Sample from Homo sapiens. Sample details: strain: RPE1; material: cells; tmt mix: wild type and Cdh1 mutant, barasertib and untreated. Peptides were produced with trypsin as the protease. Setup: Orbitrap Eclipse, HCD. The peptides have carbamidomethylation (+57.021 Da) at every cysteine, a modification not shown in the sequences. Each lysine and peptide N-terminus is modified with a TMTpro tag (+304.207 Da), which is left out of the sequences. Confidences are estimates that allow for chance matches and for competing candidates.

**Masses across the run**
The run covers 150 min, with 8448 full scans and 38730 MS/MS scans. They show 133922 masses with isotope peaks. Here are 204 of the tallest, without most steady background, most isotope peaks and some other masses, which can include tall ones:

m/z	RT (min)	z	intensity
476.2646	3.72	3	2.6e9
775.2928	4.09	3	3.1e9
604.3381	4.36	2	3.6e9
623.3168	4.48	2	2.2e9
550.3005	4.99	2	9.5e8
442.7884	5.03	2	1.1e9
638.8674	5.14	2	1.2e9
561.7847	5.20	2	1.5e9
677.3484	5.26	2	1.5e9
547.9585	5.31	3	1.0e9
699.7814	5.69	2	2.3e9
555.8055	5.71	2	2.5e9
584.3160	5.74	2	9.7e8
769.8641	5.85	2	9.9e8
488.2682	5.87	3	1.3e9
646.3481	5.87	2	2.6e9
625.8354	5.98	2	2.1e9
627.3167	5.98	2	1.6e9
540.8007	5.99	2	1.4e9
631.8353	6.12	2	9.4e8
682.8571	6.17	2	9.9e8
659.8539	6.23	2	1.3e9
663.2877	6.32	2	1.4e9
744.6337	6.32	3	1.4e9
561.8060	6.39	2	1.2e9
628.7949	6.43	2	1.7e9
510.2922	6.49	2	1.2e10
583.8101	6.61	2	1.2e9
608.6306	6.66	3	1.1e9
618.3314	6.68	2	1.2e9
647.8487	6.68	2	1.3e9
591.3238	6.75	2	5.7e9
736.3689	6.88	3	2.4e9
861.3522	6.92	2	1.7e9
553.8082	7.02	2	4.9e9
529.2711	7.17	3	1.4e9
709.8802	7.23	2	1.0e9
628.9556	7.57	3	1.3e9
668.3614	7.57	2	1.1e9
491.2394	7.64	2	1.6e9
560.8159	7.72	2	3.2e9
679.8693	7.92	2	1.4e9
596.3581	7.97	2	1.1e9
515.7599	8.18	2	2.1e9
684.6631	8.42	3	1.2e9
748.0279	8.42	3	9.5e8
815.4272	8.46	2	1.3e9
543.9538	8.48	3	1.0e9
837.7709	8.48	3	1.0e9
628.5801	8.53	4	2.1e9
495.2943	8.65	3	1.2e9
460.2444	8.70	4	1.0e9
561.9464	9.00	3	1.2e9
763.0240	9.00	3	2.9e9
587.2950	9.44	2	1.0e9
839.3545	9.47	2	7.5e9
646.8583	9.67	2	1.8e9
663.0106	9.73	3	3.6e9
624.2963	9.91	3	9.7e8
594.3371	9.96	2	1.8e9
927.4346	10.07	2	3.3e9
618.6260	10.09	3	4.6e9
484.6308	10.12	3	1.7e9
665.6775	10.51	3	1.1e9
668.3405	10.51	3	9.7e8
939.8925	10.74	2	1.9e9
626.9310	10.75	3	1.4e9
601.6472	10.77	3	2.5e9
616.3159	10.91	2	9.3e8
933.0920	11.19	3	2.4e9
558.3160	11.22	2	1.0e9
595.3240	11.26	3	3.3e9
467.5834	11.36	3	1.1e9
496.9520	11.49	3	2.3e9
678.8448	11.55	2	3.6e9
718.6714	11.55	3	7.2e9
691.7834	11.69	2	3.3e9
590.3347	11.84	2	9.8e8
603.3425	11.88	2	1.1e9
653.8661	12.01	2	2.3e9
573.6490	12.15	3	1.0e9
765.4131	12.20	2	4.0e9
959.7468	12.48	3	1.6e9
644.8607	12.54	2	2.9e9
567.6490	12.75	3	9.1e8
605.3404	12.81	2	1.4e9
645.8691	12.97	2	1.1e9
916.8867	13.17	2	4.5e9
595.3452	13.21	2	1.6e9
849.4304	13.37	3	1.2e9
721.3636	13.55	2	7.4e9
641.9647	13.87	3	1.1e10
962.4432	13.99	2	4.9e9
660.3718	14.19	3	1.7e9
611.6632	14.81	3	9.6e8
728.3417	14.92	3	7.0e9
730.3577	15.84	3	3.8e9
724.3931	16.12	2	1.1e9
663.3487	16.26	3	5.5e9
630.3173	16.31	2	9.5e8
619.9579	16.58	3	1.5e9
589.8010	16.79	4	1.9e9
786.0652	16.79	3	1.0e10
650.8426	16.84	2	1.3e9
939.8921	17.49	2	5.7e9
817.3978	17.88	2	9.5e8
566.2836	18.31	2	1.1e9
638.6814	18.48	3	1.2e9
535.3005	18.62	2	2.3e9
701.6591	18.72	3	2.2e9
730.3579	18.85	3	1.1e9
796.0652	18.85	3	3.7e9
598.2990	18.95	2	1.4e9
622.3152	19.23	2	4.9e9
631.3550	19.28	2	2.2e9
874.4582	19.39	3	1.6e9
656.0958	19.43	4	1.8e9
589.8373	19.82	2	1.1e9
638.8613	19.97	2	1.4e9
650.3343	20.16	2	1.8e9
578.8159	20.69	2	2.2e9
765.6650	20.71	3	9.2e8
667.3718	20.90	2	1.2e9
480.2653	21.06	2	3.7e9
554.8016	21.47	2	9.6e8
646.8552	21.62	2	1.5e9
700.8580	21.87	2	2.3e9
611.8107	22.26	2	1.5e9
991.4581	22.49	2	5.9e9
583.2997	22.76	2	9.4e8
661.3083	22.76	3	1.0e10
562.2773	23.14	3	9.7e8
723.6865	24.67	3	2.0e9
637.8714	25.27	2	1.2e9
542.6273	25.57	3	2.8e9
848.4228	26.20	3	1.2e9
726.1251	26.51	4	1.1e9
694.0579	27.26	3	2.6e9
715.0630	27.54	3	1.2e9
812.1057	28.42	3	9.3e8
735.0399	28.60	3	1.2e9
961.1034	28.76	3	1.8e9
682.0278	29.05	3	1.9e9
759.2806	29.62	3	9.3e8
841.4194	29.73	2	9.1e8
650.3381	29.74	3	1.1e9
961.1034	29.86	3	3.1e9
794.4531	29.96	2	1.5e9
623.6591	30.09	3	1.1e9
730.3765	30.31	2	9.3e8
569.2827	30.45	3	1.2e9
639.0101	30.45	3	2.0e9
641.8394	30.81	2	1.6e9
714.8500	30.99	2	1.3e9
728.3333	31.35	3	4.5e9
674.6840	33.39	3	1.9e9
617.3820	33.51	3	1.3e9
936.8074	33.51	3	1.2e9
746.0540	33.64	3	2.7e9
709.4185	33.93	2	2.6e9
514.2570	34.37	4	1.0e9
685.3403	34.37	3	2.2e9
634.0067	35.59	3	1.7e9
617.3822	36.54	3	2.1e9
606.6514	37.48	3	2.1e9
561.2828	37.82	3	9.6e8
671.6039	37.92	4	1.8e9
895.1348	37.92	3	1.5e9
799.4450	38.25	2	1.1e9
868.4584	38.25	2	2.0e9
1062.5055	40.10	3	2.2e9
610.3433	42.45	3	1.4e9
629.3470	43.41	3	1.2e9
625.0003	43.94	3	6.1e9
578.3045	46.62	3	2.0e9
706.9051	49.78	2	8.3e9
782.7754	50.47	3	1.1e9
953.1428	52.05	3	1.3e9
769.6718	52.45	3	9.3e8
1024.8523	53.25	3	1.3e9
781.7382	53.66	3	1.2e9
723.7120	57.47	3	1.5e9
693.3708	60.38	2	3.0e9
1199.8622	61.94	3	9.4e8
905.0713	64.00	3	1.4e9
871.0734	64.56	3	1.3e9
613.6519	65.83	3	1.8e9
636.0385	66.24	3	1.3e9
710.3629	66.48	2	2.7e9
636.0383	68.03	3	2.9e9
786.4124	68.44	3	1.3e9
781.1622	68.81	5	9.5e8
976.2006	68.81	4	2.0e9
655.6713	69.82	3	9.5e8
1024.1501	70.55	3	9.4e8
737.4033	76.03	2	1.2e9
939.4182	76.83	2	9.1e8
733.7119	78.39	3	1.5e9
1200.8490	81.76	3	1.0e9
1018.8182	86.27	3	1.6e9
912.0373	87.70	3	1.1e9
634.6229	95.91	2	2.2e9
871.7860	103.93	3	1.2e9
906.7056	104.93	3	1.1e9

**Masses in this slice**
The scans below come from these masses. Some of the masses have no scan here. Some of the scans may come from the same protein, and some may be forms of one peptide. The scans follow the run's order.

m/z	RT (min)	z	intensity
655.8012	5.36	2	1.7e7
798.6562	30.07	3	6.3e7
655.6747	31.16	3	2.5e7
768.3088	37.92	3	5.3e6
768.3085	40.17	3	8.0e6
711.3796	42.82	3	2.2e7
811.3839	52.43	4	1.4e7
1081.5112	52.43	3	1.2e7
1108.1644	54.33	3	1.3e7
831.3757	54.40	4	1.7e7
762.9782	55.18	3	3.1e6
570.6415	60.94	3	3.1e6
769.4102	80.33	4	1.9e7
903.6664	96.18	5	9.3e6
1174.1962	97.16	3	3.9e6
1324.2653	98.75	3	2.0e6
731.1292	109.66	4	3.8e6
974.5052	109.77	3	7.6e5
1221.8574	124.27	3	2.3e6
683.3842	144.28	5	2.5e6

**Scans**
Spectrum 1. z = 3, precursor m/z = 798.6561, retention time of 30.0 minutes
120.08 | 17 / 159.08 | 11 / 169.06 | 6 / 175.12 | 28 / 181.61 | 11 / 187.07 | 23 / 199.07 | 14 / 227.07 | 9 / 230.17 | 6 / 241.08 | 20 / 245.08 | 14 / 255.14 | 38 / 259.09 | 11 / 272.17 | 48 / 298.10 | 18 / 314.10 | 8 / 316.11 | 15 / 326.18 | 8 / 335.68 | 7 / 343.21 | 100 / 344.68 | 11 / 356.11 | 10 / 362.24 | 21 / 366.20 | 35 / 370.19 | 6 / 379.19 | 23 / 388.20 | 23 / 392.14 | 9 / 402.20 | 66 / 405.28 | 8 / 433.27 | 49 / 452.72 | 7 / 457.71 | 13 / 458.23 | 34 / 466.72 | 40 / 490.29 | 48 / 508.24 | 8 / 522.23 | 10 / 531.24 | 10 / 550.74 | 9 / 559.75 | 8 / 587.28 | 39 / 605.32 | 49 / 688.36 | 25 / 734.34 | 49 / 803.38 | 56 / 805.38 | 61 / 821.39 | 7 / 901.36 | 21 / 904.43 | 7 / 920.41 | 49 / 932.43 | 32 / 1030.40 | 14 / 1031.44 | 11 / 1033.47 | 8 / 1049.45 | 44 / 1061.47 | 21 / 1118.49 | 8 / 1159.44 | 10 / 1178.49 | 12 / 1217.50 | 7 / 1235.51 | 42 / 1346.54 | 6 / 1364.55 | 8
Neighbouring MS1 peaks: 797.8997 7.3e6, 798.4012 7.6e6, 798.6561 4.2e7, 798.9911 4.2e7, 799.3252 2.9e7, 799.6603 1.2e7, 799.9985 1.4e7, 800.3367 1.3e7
What it could be:
  GAGDT[Phospho]DEEGEEDAFEDAPR [99%]
Labelled peaks: 175.12 y1, 272.17 y2, 343.21 y3, 458.23 y4, 587.28 y5, 734.34 y6, 805.38 y7, 920.41 y8, 1049.45 y9, 1178.49 y10, 1235.51 y11, 1364.55 y12, 362.24 b1, 433.27 b2, 490.29 b3, 605.32 b4, 901.36 b6, 1030.40 b7, 1159.44 b8, 255.14 y2-NH3, 326.18 y3-NH3, 1031.44 y9-H2O, 1217.50 y11-H2O, 1346.54 y12-H2O, 688.36 b5-H3PO4, 803.38 b6-H3PO4, 932.43 b7-H3PO4, 1061.47 b8-H3PO4, 1118.49 b9-H3PO4, 405.28 a2, 159.08 EG-CO internal, 169.06 EG-H2O internal, 187.07 EG internal, 227.07 DE-H2O internal, 241.08 EE-H2O internal, 245.08 DE internal, 259.09 EE internal, 298.10 EEG-H2O internal, 316.11 EEG internal, 392.14 FED internal, 120.08 imm(F)

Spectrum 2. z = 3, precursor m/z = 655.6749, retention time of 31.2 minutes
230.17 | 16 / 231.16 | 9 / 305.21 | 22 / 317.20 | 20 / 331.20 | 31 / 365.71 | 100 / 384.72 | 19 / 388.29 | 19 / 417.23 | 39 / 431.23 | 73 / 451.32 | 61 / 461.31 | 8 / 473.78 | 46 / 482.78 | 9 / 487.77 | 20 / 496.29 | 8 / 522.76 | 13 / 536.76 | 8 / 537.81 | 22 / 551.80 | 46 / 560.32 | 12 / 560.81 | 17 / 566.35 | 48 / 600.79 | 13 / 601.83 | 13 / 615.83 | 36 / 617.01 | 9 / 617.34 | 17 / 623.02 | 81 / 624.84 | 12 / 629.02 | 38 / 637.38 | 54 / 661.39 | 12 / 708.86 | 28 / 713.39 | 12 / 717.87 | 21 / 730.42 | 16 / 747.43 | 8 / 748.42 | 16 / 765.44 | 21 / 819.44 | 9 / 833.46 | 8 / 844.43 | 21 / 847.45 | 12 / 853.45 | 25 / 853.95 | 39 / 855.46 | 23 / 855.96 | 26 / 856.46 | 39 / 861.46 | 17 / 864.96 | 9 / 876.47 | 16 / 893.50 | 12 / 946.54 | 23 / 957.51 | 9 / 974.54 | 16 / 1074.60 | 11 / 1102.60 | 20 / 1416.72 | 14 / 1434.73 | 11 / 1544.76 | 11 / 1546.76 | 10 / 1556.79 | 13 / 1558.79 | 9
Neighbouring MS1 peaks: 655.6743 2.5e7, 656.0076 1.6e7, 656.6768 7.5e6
What it could be:
  RAES[Phospho]MLQQADK [99%]
Labelled peaks: 451.32 y1, 566.35 y2, 637.38 y3, 765.44 y4, 893.50 y5, 461.31 b1, 231.16 b1 2+, 661.39 b3, 331.20 b3 2+, 536.76 b6 2+, 600.79 b7 2+, 747.43 y4-H2O, 748.42 y4-NH3, 876.47 y5-NH3, 560.32 y7-H2O 2+, 730.42 b4-H3PO4, 365.71 b4-H3PO4 2+, 861.46 b5-H3PO4, 431.23 b5-H3PO4 2+, 974.54 b6-H3PO4, 487.77 b6-H3PO4 2+, 1102.60 b7-H3PO4, 551.80 b7-H3PO4 2+, 615.83 b8-H3PO4 2+, 1416.72 b10-H3PO4, 708.86 b10-H3PO4 2+, 623.02 prec-H3PO4 3+, 305.21 tag ion

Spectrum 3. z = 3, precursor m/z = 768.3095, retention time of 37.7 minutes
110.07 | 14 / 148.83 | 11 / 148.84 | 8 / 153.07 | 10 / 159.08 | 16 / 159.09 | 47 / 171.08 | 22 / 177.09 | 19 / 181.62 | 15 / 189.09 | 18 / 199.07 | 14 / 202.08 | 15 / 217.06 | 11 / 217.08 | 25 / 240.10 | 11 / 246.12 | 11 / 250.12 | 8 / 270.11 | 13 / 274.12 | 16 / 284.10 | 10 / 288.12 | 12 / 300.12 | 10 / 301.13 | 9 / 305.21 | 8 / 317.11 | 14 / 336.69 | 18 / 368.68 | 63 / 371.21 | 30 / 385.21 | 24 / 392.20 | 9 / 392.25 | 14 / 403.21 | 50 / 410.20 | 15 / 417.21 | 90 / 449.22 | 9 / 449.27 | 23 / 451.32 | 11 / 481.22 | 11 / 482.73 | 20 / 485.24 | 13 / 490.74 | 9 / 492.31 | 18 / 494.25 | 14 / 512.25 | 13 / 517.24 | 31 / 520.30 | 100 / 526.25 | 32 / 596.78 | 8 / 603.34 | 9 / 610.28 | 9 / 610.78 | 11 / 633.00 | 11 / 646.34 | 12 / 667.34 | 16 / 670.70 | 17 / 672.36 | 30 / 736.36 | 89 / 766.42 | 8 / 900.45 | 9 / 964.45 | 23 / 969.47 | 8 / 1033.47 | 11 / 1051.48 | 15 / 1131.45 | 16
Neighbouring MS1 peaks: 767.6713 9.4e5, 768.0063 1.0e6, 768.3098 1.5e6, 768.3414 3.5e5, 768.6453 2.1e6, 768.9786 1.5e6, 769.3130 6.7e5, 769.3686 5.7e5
What it could be:
  SGAM[Oxidation]S[Phospho]PMSWNSDASTSEAS [90%]
Labelled peaks: 177.09 y2, 392.25 b1, 449.27 b2, 520.30 b3, 667.34 b4, 159.08 y2-H2O, 288.12 y3-H2O, 603.34 b4-CH4SO, 736.36 b5-H3PO4, 964.45 b7-H3PO4, 1051.48 b8-H3PO4, 1131.45 b8-H2O, 492.31 a3, 317.11 NSD internal, 159.09 imm(W), 305.21 tag ion

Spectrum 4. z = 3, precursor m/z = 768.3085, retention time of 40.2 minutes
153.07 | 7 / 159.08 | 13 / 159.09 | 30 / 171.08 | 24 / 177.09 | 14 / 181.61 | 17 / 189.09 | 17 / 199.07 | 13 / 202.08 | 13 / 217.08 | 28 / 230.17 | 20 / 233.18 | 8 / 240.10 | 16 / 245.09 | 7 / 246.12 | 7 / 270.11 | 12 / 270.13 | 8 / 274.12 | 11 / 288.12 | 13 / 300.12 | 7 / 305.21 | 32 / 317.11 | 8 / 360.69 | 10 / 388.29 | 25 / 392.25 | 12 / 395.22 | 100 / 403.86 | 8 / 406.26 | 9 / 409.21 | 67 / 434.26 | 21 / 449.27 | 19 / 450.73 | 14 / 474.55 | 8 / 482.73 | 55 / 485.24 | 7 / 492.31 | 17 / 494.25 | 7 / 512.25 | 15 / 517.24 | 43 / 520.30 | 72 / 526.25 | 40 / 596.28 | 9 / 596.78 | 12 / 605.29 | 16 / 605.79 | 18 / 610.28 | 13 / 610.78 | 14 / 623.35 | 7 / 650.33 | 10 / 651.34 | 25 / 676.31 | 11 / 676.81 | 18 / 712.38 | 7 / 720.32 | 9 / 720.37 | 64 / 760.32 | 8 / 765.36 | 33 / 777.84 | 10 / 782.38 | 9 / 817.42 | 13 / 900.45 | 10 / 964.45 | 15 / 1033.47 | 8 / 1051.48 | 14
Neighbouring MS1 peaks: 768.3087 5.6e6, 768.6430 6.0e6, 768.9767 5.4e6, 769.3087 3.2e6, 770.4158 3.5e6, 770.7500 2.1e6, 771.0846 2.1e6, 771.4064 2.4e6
Same precursor as scan 3, but 2 min later. A modification may sit on another residue here, which would move the fragments between the two sites. Recurring here: that scan's b1, b2, b3 and y2.
What it could be:
  SGAMS[Phospho]PM[Oxidation]SWNSDASTSEAS [99%]
Labelled peaks: 177.09 y2, 392.25 b1, 449.27 b2, 520.30 b3, 651.34 b4, 159.08 y2-H2O, 288.12 y3-H2O, 720.37 b5-H3PO4, 817.42 b6-H3PO4, 964.45 b7-H3PO4, 1051.48 b8-H3PO4, 492.31 a3, 623.35 a4, 317.11 NSD internal, 159.09 imm(W), 305.21 tag ion

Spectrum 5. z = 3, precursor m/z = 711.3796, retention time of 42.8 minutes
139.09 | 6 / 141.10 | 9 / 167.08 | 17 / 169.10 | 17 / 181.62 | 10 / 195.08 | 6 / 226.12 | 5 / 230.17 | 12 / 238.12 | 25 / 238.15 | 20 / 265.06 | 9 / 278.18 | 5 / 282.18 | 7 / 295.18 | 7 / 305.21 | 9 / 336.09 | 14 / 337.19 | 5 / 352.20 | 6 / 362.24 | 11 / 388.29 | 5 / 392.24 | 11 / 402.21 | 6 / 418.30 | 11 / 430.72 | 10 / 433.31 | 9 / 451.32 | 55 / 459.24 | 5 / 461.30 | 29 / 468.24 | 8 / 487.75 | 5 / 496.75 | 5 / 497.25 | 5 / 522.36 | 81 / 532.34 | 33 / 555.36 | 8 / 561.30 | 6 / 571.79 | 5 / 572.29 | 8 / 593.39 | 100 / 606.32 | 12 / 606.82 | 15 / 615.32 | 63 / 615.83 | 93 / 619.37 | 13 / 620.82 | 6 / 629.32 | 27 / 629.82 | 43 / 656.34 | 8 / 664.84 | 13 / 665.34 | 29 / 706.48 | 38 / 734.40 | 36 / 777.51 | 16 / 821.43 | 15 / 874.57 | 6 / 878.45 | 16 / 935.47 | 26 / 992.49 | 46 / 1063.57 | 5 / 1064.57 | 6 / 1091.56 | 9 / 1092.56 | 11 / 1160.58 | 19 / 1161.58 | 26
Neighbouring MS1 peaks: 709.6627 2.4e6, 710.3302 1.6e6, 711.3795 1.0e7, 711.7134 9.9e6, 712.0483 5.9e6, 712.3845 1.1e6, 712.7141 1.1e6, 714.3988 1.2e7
What it could be:
  GVASDSGGGVS[Phospho]PALAAK [99%]
Labelled peaks: 451.32 y1, 522.36 y2, 593.39 y3, 706.48 y4, 777.51 y5, 874.57 y6, 362.24 b1, 461.30 b2, 532.34 b3, 619.37 b4, 734.40 b5, 821.43 b6, 878.45 b7, 935.47 b8, 992.49 b9, 1091.56 b10, 1160.58 b11-H3PO4, 433.31 a2, 1063.57 a10, 141.10 PA-CO internal, 169.10 PA internal, 265.06 S[Phospho]P internal, 282.18 PAL internal, 336.09 S[Phospho]PA internal, 305.21 tag ion, 1064.57 a10 13C, 1092.56 b10 13C, 1161.58 b11-H3PO4 13C

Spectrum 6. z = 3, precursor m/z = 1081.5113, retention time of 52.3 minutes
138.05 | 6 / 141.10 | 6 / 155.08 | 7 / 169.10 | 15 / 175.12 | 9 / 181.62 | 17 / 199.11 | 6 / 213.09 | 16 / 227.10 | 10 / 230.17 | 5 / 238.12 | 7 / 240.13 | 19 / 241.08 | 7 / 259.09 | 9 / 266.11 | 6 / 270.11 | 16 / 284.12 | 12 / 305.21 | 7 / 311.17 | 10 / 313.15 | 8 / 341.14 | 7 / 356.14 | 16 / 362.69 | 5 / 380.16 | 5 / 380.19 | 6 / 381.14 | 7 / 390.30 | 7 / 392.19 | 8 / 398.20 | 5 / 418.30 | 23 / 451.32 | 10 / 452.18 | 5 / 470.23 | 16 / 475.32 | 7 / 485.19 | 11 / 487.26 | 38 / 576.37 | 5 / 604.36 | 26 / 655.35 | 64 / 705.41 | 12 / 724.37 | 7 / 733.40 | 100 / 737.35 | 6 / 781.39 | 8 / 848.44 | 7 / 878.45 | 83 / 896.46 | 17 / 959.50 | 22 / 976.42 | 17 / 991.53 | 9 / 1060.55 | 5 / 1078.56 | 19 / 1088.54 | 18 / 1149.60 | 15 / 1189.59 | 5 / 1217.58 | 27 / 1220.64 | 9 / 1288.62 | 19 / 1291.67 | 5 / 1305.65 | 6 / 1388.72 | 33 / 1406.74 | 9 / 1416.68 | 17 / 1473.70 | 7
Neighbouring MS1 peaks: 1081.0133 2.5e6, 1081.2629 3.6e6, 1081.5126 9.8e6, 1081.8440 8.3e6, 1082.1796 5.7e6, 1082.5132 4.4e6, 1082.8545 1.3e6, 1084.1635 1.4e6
What it could be:
  LGEEPEEEAQGPDAPAAASLPGS[Phospho]PAPSQR [99%]
Labelled peaks: 175.12 y1, 487.26 y4, 655.35 y6, 976.42 y9, 418.30 b1, 475.32 b2, 604.36 b3, 733.40 b4, 959.50 b6, 1088.54 b7, 1217.58 b8, 1288.62 b9, 1416.68 b10, 1473.70 b11, 470.23 y4-NH3, 724.37 y7-H3PO4, 362.69 y7-H3PO4 2+, 781.39 y8-H3PO4, 878.45 y9-H3PO4, 991.53 y10-H3PO4, 1078.56 y11-H3PO4, 1149.60 y12-H3PO4, 1220.64 y13-H3PO4, 1291.67 y14-H3PO4, 1388.72 y15-H3PO4, 390.30 a1, 576.37 a3, 705.41 a4, 1060.55 a7, 1189.59 a8, 141.10 AP-CO internal, 155.08 GP internal, 169.10 AP internal, 199.11 EP-CO internal, 213.09 PD internal, 227.10 EP internal, 240.13 APA internal, 241.08 EE-H2O internal, 259.09 EE internal, 270.11 GPD internal, 284.12 PDA internal, 311.17 APAA internal, 313.15 PSQ internal, 341.14 GPDA internal, 356.14 EEP internal, 398.20 PAAAS internal, 485.19 EEPE internal, 305.21 tag ion

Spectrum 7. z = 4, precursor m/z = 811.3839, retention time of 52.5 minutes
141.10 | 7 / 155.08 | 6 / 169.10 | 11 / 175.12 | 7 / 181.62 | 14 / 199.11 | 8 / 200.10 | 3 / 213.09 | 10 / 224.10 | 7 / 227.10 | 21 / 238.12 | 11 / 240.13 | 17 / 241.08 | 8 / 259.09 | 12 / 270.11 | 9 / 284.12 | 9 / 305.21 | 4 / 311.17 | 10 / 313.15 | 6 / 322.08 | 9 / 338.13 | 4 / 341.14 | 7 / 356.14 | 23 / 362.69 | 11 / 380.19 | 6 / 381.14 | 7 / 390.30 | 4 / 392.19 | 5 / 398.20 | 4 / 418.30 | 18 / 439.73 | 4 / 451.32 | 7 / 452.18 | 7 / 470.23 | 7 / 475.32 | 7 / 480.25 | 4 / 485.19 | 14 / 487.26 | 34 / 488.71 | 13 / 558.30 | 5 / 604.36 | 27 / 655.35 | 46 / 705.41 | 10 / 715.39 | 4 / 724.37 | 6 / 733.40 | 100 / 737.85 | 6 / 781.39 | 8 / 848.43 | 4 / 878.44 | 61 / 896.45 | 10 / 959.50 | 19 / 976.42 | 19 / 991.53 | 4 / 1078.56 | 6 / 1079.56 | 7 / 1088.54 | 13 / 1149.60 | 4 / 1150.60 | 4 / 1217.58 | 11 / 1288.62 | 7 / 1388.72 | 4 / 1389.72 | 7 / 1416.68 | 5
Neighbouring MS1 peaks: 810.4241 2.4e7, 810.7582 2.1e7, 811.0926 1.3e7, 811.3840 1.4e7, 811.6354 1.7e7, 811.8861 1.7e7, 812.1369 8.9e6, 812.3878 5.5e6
The same neutral mass as scan 6, at another charge and at about the same time. Recurring here: that scan's b7, b8, b9, b10, y1, y4, y6 and y9.
What it could be:
  LGEEPEEEAQGPDAPAAASLPGS[Phospho]PAPSQR [99%]
Labelled peaks: 175.12 y1, 487.26 y4, 558.30 y5, 655.35 y6, 976.42 y9, 488.71 y9 2+, 418.30 b1, 475.32 b2, 604.36 b3, 733.40 b4, 959.50 b6, 1088.54 b7, 1217.58 b8, 1288.62 b9, 1416.68 b10, 470.23 y4-NH3, 724.37 y7-H3PO4, 362.69 y7-H3PO4 2+, 781.39 y8-H3PO4, 878.44 y9-H3PO4, 439.73 y9-H3PO4 2+, 991.53 y10-H3PO4, 1078.56 y11-H3PO4, 1149.60 y12-H3PO4, 1388.72 y15-H3PO4, 715.39 b4-H2O, 390.30 a1, 705.41 a4, 141.10 AP-CO internal, 155.08 GP internal, 169.10 AP internal, 199.11 EP-CO internal, 200.10 AQ internal, 213.09 PD internal, 227.10 EP internal, 240.13 APA internal, 241.08 EE-H2O internal, 259.09 EE internal, 270.11 GPD internal, 284.12 PDA internal, 311.17 APAA internal, 313.15 PSQ internal, 322.08 PGS[Phospho] internal, 338.13 EEP-H2O internal, 341.14 GPDA internal, 356.14 EEP internal, 398.20 PAAAS internal, 485.19 EEPE internal, 305.21 tag ion, 1079.56 y11-H3PO4 13C, 1150.60 y12-H3PO4 13C

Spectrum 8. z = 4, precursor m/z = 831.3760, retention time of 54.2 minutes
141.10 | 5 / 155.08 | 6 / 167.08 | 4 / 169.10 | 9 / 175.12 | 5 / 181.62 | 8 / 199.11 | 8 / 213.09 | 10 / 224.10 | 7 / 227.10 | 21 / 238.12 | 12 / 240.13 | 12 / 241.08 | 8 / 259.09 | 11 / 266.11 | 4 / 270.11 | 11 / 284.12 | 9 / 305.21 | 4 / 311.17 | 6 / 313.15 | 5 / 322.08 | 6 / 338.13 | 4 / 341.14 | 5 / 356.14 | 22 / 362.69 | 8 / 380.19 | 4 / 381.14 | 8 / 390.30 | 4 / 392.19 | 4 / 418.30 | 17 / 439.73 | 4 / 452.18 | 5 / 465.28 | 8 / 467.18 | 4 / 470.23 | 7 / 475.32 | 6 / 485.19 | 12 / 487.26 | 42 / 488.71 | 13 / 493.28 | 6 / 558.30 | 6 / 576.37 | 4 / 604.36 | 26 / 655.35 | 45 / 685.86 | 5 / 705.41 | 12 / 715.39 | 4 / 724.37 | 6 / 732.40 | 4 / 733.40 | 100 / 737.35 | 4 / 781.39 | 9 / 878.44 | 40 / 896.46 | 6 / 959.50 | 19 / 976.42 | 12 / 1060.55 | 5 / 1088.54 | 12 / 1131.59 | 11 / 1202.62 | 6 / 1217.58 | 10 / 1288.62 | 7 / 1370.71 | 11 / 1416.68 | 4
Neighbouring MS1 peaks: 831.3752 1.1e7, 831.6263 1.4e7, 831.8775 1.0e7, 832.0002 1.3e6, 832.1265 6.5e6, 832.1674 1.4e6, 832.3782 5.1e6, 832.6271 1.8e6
Compared with scan 6, the neutral mass is about 79.96 Da heavier. Shared peaks include that scan's b7, b8, b9, b10, y1, y4, y6 and y9.
What it could be:
  LGEEPEEEAQGPDAPAAAS[Phospho]LPGS[Phospho]PAPSQR [99%]
Labelled peaks: 175.12 y1, 487.26 y4, 558.30 y5, 655.35 y6, 976.42 y9, 488.71 y9 2+, 418.30 b1, 475.32 b2, 604.36 b3, 733.40 b4, 959.50 b6, 1088.54 b7, 1217.58 b8, 1288.62 b9, 1416.68 b10, 470.23 y4-NH3, 724.37 y7-H3PO4, 362.69 y7-H3PO4 2+, 781.39 y8-H3PO4, 878.44 y9-H3PO4, 439.73 y9-H3PO4 2+, 715.39 b4-H2O, 390.30 a1, 576.37 a3, 705.41 a4, 1060.55 a7, 141.10 AP-CO internal, 155.08 GP internal, 169.10 AP internal, 199.11 EP-CO internal, 213.09 PD internal, 227.10 EP internal, 240.13 APA internal, 241.08 EE-H2O internal, 259.09 EE internal, 270.11 GPD internal, 284.12 PDA internal, 311.17 APAA internal, 313.15 PSQ internal, 322.08 PGS[Phospho] internal, 338.13 EEP-H2O internal, 341.14 GPDA internal, 356.14 EEP internal, 485.19 EEPE internal, 305.21 tag ion

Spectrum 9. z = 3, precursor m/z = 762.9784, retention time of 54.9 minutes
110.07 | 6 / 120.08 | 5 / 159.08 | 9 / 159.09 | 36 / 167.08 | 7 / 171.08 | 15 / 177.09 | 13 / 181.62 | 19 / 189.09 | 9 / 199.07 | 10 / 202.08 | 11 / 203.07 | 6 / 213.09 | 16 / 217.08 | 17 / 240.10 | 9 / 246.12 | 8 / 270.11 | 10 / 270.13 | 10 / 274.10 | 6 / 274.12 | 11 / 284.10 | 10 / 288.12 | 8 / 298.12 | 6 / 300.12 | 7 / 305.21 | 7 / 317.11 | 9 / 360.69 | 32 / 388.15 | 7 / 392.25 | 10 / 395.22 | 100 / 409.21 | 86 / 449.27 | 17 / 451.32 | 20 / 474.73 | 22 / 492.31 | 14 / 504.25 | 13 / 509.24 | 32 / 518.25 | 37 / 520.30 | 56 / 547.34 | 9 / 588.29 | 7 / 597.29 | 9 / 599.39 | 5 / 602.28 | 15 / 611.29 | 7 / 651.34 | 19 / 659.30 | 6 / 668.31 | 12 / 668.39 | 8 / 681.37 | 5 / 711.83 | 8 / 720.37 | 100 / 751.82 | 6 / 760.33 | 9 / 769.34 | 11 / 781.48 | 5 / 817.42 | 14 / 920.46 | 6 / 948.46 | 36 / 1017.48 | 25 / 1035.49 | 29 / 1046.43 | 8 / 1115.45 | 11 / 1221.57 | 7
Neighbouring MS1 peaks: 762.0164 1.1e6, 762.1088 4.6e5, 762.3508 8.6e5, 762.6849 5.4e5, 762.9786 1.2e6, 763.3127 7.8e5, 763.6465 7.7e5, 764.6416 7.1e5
Against scan 4, the neutral mass is about 15.99 Da lighter. Shared peaks include scan 4's b1, b2, b3, b4 and y2.
What it could be:
  SGAMS[Phospho]PMSWNSDASTSEAS [99%]
Labelled peaks: 177.09 y2, 392.25 b1, 449.27 b2, 520.30 b3, 651.34 b4, 1046.43 b7, 159.08 y2-H2O, 288.12 y3-H2O, 720.37 b5-H3PO4, 817.42 b6-H3PO4, 948.46 b7-H3PO4, 1035.49 b8-H3PO4, 1115.45 b8-H2O, 1221.57 b9-H3PO4, 492.31 a3, 274.10 SDA internal, 317.11 NSD internal, 388.15 NSDA internal, 159.09 imm(W), 305.21 tag ion

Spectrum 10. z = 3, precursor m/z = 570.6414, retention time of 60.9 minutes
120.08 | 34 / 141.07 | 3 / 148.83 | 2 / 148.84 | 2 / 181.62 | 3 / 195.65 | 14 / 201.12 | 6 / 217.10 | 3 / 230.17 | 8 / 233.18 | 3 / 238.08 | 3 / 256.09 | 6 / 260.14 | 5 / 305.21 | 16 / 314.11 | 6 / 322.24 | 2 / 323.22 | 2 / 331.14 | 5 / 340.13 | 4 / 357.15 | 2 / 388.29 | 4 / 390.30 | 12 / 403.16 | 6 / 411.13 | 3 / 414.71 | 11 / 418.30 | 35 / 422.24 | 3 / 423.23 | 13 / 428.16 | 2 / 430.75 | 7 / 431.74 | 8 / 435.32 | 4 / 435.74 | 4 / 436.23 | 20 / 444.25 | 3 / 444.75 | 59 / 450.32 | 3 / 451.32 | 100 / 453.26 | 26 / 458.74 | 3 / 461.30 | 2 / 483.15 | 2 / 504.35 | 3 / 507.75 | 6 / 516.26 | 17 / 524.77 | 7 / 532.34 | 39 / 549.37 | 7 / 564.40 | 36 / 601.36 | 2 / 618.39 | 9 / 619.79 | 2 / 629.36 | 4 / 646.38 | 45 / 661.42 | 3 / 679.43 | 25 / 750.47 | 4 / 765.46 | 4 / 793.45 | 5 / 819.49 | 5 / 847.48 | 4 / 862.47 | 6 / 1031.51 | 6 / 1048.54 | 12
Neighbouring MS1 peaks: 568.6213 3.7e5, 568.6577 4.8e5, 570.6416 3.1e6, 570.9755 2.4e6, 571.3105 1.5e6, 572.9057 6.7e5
What it could be:
  INNFS[Phospho]ADIK [99%]
Labelled peaks: 451.32 y1, 564.40 y2, 679.43 y3, 750.47 y4, 418.30 b1, 532.34 b2, 646.38 b3, 793.45 b4, 661.42 y3-H2O, 819.49 y5-H3PO4, 629.36 b3-NH3, 862.47 b5-H3PO4, 1048.54 b7-H3PO4, 390.30 a1, 504.35 a2, 618.39 a3, 765.46 a4, 120.08 imm(F), 305.21 tag ion

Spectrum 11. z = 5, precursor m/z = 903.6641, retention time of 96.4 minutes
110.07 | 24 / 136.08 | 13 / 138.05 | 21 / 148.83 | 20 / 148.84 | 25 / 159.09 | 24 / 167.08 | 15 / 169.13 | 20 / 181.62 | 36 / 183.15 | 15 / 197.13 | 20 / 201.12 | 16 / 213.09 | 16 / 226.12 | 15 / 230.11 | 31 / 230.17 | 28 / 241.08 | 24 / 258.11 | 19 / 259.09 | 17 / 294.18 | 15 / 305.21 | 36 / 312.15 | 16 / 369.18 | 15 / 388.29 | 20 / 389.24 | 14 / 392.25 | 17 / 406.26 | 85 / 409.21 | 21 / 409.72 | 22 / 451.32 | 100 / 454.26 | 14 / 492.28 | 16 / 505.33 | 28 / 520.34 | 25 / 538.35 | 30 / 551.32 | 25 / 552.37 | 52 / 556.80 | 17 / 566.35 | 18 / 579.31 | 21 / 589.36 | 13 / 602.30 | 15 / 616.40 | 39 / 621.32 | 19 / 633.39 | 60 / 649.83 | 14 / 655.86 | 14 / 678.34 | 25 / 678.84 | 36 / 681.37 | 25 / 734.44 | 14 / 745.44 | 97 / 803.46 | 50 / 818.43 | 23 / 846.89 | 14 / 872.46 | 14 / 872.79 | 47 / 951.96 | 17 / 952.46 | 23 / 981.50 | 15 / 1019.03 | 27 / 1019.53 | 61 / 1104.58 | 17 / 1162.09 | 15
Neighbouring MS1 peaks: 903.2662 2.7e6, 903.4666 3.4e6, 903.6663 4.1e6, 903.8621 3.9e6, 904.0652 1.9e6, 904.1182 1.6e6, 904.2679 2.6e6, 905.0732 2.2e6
What it could be:
  SIQTS[Phospho]PTEEGGVLTLPPVDGLPGRPPCPPGAESGPQTK picked at isotope +2 [80%]
  SIQTS[Phospho]PTEEGGVLTLPPVDGLPGRPPCPPGAESGPQ[Deamidated]TK picked at isotope +1 [5%]
Either deamidation, or the instrument picked a heavier isotope.
Labelled peaks, taking the likeliest candidate: 451.32 y1, 552.37 y2, 389.24 y4 2+, 1019.03 y17 2+, 872.46 y23 3+, 392.25 b1, 505.33 b2, 633.39 b3, 734.44 b4, 1104.58 y8-NH3, 803.46 b5-H3PO4, 226.12 PGA internal, 258.11 GAE internal, 294.18 PPV internal, 312.15 PVD internal, 369.18 PVDG internal, 409.21 PPVD internal, 579.31 PPVDGL internal, 305.21 tag ion, 872.79 y23 3+ 13C, 1019.53 y17 2+ 13C

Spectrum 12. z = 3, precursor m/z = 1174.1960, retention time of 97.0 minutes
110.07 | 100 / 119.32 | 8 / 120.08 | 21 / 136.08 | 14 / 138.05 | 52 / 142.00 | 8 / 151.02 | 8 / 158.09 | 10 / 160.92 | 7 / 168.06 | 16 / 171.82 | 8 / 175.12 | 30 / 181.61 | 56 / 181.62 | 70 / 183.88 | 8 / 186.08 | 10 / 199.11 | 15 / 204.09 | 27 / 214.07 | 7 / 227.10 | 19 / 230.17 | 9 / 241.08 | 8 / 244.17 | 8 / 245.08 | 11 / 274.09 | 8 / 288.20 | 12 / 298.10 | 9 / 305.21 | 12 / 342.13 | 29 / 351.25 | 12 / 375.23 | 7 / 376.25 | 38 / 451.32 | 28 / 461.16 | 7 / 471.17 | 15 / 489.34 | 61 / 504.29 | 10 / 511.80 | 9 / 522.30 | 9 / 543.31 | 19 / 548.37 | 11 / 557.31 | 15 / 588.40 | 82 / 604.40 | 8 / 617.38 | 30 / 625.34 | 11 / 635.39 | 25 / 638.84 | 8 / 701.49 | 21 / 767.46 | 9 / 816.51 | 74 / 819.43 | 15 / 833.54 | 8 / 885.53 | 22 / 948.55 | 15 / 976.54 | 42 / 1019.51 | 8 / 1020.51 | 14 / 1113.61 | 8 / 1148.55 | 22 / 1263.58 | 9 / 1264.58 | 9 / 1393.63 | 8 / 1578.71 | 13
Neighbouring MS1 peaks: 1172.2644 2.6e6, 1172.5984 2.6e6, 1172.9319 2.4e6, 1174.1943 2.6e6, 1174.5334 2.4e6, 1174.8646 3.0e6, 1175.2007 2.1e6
What it could be:
  ALVLDCHYPEDEVGQEDEAES[Phospho]DIFSIR [95%]
Labelled peaks: 175.12 y1, 288.20 y2, 375.23 y3, 522.30 y4, 635.39 y5, 376.25 b1, 489.34 b2, 588.40 b3, 701.49 b4, 816.51 b5, 976.54 b6, 1113.61 b7, 557.31 b7 2+, 638.84 b8 2+, 158.09 y1-NH3, 504.29 y4-H2O, 617.38 y5-H2O, 819.43 y7-H3PO4, 1019.51 y9-H3PO4, 1148.55 y10-H3PO4, 1263.58 y11-H3PO4, 948.55 a6, 199.11 PE-CO internal, 227.10 PE internal, 245.08 ED internal, 298.10 CH internal, 342.13 PED internal, 461.16 CHY internal, 471.17 PEDE internal, 110.07 imm(H), 120.08 imm(F), 136.08 imm(Y), 305.21 tag ion, 1264.58 y11-H3PO4 13C

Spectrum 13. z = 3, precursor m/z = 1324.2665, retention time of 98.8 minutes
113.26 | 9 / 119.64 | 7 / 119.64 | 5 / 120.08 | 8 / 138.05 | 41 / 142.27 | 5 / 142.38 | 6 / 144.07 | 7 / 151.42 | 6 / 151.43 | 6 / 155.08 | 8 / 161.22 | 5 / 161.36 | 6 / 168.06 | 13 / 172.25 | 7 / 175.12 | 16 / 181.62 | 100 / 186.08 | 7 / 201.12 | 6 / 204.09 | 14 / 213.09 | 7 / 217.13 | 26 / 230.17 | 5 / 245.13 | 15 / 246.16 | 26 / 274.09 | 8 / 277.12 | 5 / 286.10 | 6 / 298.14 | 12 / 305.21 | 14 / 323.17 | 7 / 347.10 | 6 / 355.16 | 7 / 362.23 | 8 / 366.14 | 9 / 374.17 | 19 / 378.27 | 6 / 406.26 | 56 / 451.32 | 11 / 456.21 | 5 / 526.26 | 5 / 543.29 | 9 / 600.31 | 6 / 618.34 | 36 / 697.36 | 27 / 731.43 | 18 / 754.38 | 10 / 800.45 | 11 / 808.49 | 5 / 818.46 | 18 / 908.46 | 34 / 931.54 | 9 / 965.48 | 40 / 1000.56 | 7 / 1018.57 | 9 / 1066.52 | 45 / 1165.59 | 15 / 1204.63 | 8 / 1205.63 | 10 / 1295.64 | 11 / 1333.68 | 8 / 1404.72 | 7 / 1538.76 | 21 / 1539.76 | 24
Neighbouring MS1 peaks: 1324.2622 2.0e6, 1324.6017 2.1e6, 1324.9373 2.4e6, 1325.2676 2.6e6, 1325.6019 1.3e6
What it could be:
  TPDLSLSADEAGLS[Phospho]DTECADPFEVTGPGGPGPAEAR [65%]
  TPDLSLSADEAGLSDT[Phospho]ECADPFEVTGPGGPGPAEAR [30%]
The doubt is over which residue is modified.
Labelled peaks, taking the likeliest candidate: 175.12 y1, 246.16 y2, 543.29 y5, 600.31 y6, 697.36 y7, 754.38 y8, 908.46 y10, 965.48 y11, 1066.52 y12, 1165.59 y13, 1538.76 y16, 406.26 b1, 618.34 b3, 731.43 b4, 818.46 b5, 931.54 b6, 1018.57 b7, 1204.63 b9, 1333.68 b10, 1404.72 b11, 526.26 y5-NH3, 800.45 b5-H2O, 1000.56 b7-H2O, 378.27 a1, 155.08 GP internal, 201.12 LS internal, 213.09 PD internal, 217.13 PF-CO internal, 245.13 PF internal, 277.12 FE internal, 298.14 PAE internal, 323.17 PGPA internal, 347.10 CAD internal, 355.16 GPAE internal, 374.17 PFE internal, 120.08 imm(F), 305.21 tag ion, 1205.63 b9 13C, 1539.76 y16 13C

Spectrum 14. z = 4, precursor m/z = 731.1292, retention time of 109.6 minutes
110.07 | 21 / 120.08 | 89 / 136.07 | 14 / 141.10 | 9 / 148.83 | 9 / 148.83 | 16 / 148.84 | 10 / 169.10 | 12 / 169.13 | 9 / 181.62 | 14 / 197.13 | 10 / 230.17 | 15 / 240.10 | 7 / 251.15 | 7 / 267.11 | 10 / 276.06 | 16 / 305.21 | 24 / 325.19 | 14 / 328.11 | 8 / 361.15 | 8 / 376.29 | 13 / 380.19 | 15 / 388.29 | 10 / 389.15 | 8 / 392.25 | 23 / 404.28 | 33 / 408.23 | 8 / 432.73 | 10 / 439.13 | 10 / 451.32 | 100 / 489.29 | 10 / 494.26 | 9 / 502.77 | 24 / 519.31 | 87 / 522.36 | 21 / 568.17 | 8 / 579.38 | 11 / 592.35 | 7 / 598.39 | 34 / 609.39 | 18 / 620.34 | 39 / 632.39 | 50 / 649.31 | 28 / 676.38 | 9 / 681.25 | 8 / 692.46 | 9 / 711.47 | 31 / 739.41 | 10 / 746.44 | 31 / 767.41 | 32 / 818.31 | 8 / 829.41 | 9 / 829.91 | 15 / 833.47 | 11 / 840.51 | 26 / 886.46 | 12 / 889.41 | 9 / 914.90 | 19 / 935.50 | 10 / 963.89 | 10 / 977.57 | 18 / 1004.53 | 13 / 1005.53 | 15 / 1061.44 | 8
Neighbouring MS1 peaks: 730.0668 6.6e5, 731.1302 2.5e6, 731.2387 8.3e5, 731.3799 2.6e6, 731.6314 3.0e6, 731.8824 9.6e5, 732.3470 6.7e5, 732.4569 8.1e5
What it could be:
  VDLNSNGFICDYELHELFK [99%]
Labelled peaks: 451.32 y1, 598.39 y2, 711.47 y3, 840.51 y4, 977.57 y5, 489.29 y5 2+, 829.41 y10 2+, 404.28 b1, 519.31 b2, 632.39 b3, 746.44 b4, 833.47 b5, 1004.53 b7, 376.29 a1, 251.15 LH internal, 267.11 HE internal, 276.06 CD internal, 380.19 ELH internal, 389.15 ICD internal, 439.13 CDY internal, 568.17 CDYE internal, 110.07 imm(H), 120.08 imm(F), 136.07 imm(Y), 305.21 tag ion, 829.91 y10 2+ 13C, 1005.53 b7 13C

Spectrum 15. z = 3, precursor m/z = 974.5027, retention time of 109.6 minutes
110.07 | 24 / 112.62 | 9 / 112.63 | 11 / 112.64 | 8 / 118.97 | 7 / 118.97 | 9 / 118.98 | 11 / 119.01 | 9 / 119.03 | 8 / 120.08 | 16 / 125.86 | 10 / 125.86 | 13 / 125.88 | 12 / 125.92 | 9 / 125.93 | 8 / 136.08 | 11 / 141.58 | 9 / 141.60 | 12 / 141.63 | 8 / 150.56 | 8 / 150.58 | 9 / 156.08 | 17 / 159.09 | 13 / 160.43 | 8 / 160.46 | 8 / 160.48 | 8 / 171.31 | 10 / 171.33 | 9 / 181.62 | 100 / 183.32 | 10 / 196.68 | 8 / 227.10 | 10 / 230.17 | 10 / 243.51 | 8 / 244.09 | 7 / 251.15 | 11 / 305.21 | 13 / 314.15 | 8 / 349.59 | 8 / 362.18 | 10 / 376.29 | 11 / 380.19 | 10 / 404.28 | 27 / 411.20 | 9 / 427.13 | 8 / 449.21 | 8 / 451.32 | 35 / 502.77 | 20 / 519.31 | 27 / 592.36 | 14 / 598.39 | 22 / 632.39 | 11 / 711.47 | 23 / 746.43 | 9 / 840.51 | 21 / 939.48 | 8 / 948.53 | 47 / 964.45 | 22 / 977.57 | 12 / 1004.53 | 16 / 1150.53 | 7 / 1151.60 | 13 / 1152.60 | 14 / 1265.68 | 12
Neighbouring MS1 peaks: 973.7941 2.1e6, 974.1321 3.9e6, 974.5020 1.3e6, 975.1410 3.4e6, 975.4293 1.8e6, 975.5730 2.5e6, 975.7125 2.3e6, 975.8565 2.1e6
Same neutral mass as scan 14, in a different charge state and at about the same time. The peaks in common include scan 14's b3, b4, b7, y1, y2, y3, y4 and y5.
What it could be:
  VDLNSNGFICDYELHELFK [99%]
Labelled peaks: 451.32 y1, 598.39 y2, 711.47 y3, 840.51 y4, 977.57 y5, 404.28 b1, 519.31 b2, 632.39 b3, 746.43 b4, 1004.53 b7, 1151.60 b8, 376.29 a1, 362.18 ELH-H2O internal, 380.19 ELH internal, 110.07 imm(H), 120.08 imm(F), 136.08 imm(Y), 305.21 tag ion, 1152.60 b8 13C

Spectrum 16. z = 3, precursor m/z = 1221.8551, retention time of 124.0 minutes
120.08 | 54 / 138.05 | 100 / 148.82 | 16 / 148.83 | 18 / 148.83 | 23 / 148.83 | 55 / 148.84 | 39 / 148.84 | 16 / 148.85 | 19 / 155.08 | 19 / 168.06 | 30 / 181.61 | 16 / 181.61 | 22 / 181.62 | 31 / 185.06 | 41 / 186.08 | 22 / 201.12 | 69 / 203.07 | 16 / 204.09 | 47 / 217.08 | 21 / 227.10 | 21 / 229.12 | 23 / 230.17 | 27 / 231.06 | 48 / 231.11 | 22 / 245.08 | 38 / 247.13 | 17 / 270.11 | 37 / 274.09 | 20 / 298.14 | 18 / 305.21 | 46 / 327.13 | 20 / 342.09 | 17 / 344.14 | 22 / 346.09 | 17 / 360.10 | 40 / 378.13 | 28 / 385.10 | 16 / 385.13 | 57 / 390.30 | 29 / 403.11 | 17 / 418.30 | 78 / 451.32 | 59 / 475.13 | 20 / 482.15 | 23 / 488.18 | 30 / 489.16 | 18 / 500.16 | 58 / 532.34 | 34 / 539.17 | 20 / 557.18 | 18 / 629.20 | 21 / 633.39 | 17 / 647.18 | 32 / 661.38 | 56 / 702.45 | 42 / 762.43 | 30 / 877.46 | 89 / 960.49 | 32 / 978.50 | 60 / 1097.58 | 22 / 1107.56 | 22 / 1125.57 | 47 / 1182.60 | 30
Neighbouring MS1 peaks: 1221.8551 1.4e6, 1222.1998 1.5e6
What it could be: unassigned

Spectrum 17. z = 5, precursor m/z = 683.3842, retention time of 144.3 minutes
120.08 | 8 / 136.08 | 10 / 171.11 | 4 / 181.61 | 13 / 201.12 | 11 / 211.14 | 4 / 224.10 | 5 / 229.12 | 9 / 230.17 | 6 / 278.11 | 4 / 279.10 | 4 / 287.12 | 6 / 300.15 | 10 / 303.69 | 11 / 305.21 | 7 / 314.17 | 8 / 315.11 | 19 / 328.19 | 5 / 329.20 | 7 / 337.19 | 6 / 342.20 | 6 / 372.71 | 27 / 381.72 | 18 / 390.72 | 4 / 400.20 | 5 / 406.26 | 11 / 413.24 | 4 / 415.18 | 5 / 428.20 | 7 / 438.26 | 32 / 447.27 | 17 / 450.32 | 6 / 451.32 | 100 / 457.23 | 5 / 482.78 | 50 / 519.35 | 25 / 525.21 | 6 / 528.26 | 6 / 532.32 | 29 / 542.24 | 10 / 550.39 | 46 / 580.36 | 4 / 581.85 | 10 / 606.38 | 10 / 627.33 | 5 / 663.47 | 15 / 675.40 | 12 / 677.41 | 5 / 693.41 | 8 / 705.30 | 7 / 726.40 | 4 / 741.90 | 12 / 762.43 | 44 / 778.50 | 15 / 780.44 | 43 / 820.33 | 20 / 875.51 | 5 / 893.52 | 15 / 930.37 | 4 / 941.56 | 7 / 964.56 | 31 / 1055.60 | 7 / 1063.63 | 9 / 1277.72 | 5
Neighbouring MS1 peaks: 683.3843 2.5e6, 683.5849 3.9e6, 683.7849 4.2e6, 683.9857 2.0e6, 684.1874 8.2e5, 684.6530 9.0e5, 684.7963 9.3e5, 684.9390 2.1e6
What it could be:
  TISSSLAVVDLIDAIQPGCINYDLVK [99%]
Labelled peaks: 451.32 y1, 550.39 y2, 663.47 y3, 778.50 y4, 941.56 y5, 1055.60 y6, 741.90 y10 2+, 406.26 b1, 519.35 b2, 606.38 b3, 693.41 b4, 780.44 b5, 893.52 b6, 964.56 b7, 1063.63 b8, 1277.72 b10, 675.40 b4-H2O, 762.43 b5-H2O, 875.51 b6-H2O, 171.11 AV internal, 201.12 IS internal, 229.12 DL internal, 278.11 NY internal, 279.10 YD internal, 300.15 IDA internal, 314.17 VVD internal, 315.11 PGC internal, 328.19 VDL internal, 342.20 DLI internal, 413.24 LIDA internal, 428.20 PGCI internal, 457.23 DLID internal, 542.24 PGCIN internal, 705.30 PGCINY internal, 136.08 imm(Y), 305.21 tag ion

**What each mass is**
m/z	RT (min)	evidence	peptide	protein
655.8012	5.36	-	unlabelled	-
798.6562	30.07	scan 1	GAGDT[Phospho]DEEGEEDAFEDAPR	FMN2
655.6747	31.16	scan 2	RAES[Phospho]MLQQADK	PLS3
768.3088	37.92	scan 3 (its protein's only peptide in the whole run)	SGAM[Oxidation]S[Phospho]PMSWNSDASTSEAS	FADD (rests on one peptide)
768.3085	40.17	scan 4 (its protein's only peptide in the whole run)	SGAMS[Phospho]PM[Oxidation]SWNSDASTSEAS	FADD (rests on one peptide)
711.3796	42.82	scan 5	GVASDSGGGVS[Phospho]PALAAK	FMN2
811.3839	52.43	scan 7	LGEEPEEEAQGPDAPAAASLPGS[Phospho]PAPSQR	FMN2
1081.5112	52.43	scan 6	LGEEPEEEAQGPDAPAAASLPGS[Phospho]PAPSQR	FMN2
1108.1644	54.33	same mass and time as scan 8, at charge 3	LGEEPEEEAQGPDAPAAAS[Phospho]LPGS[Phospho]PAPSQR	FMN2
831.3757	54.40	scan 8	LGEEPEEEAQGPDAPAAAS[Phospho]LPGS[Phospho]PAPSQR	FMN2
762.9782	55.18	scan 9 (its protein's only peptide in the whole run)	SGAMS[Phospho]PMSWNSDASTSEAS	FADD (rests on one peptide)
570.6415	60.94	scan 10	INNFS[Phospho]ADIK	PLS3
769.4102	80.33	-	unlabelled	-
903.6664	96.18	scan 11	SIQTS[Phospho]PTEEGGVLTLPPVDGLPGRPPCPPGAESGPQTK picked at isotope +2 (uncertain)	FMN2
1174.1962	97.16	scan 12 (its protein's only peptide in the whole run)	ALVLDCHYPEDEVGQEDEAES[Phospho]DIFSIR	C1QBP (rests on one peptide)
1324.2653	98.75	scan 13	TPDLSLSADEAGLS[Phospho]DTECADPFEVTGPGGPGPAEAR (site uncertain)	FMN2
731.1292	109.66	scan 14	VDLNSNGFICDYELHELFK	PLS3
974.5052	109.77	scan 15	VDLNSNGFICDYELHELFK	PLS3
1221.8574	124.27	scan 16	unlabelled	-
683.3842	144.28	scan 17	TISSSLAVVDLIDAIQPGCINYDLVK	PLS3

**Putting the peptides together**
- Scans 1, 5, 6, 7, 8, 11 and 13: 5 peptides of Formin-2 (FMN2, Q9NZ56). These scans cover residues 118-153, 341-359, 378-406, 506-522 and 743-780 of its 1722 residues.
- Scans 2, 10, 14, 15 and 17: 4 peptides of Plastin-3 (PLS3, P13797). These scans cover residues 24-42, 289-297, 336-346 and 548-573 of its 630 residues.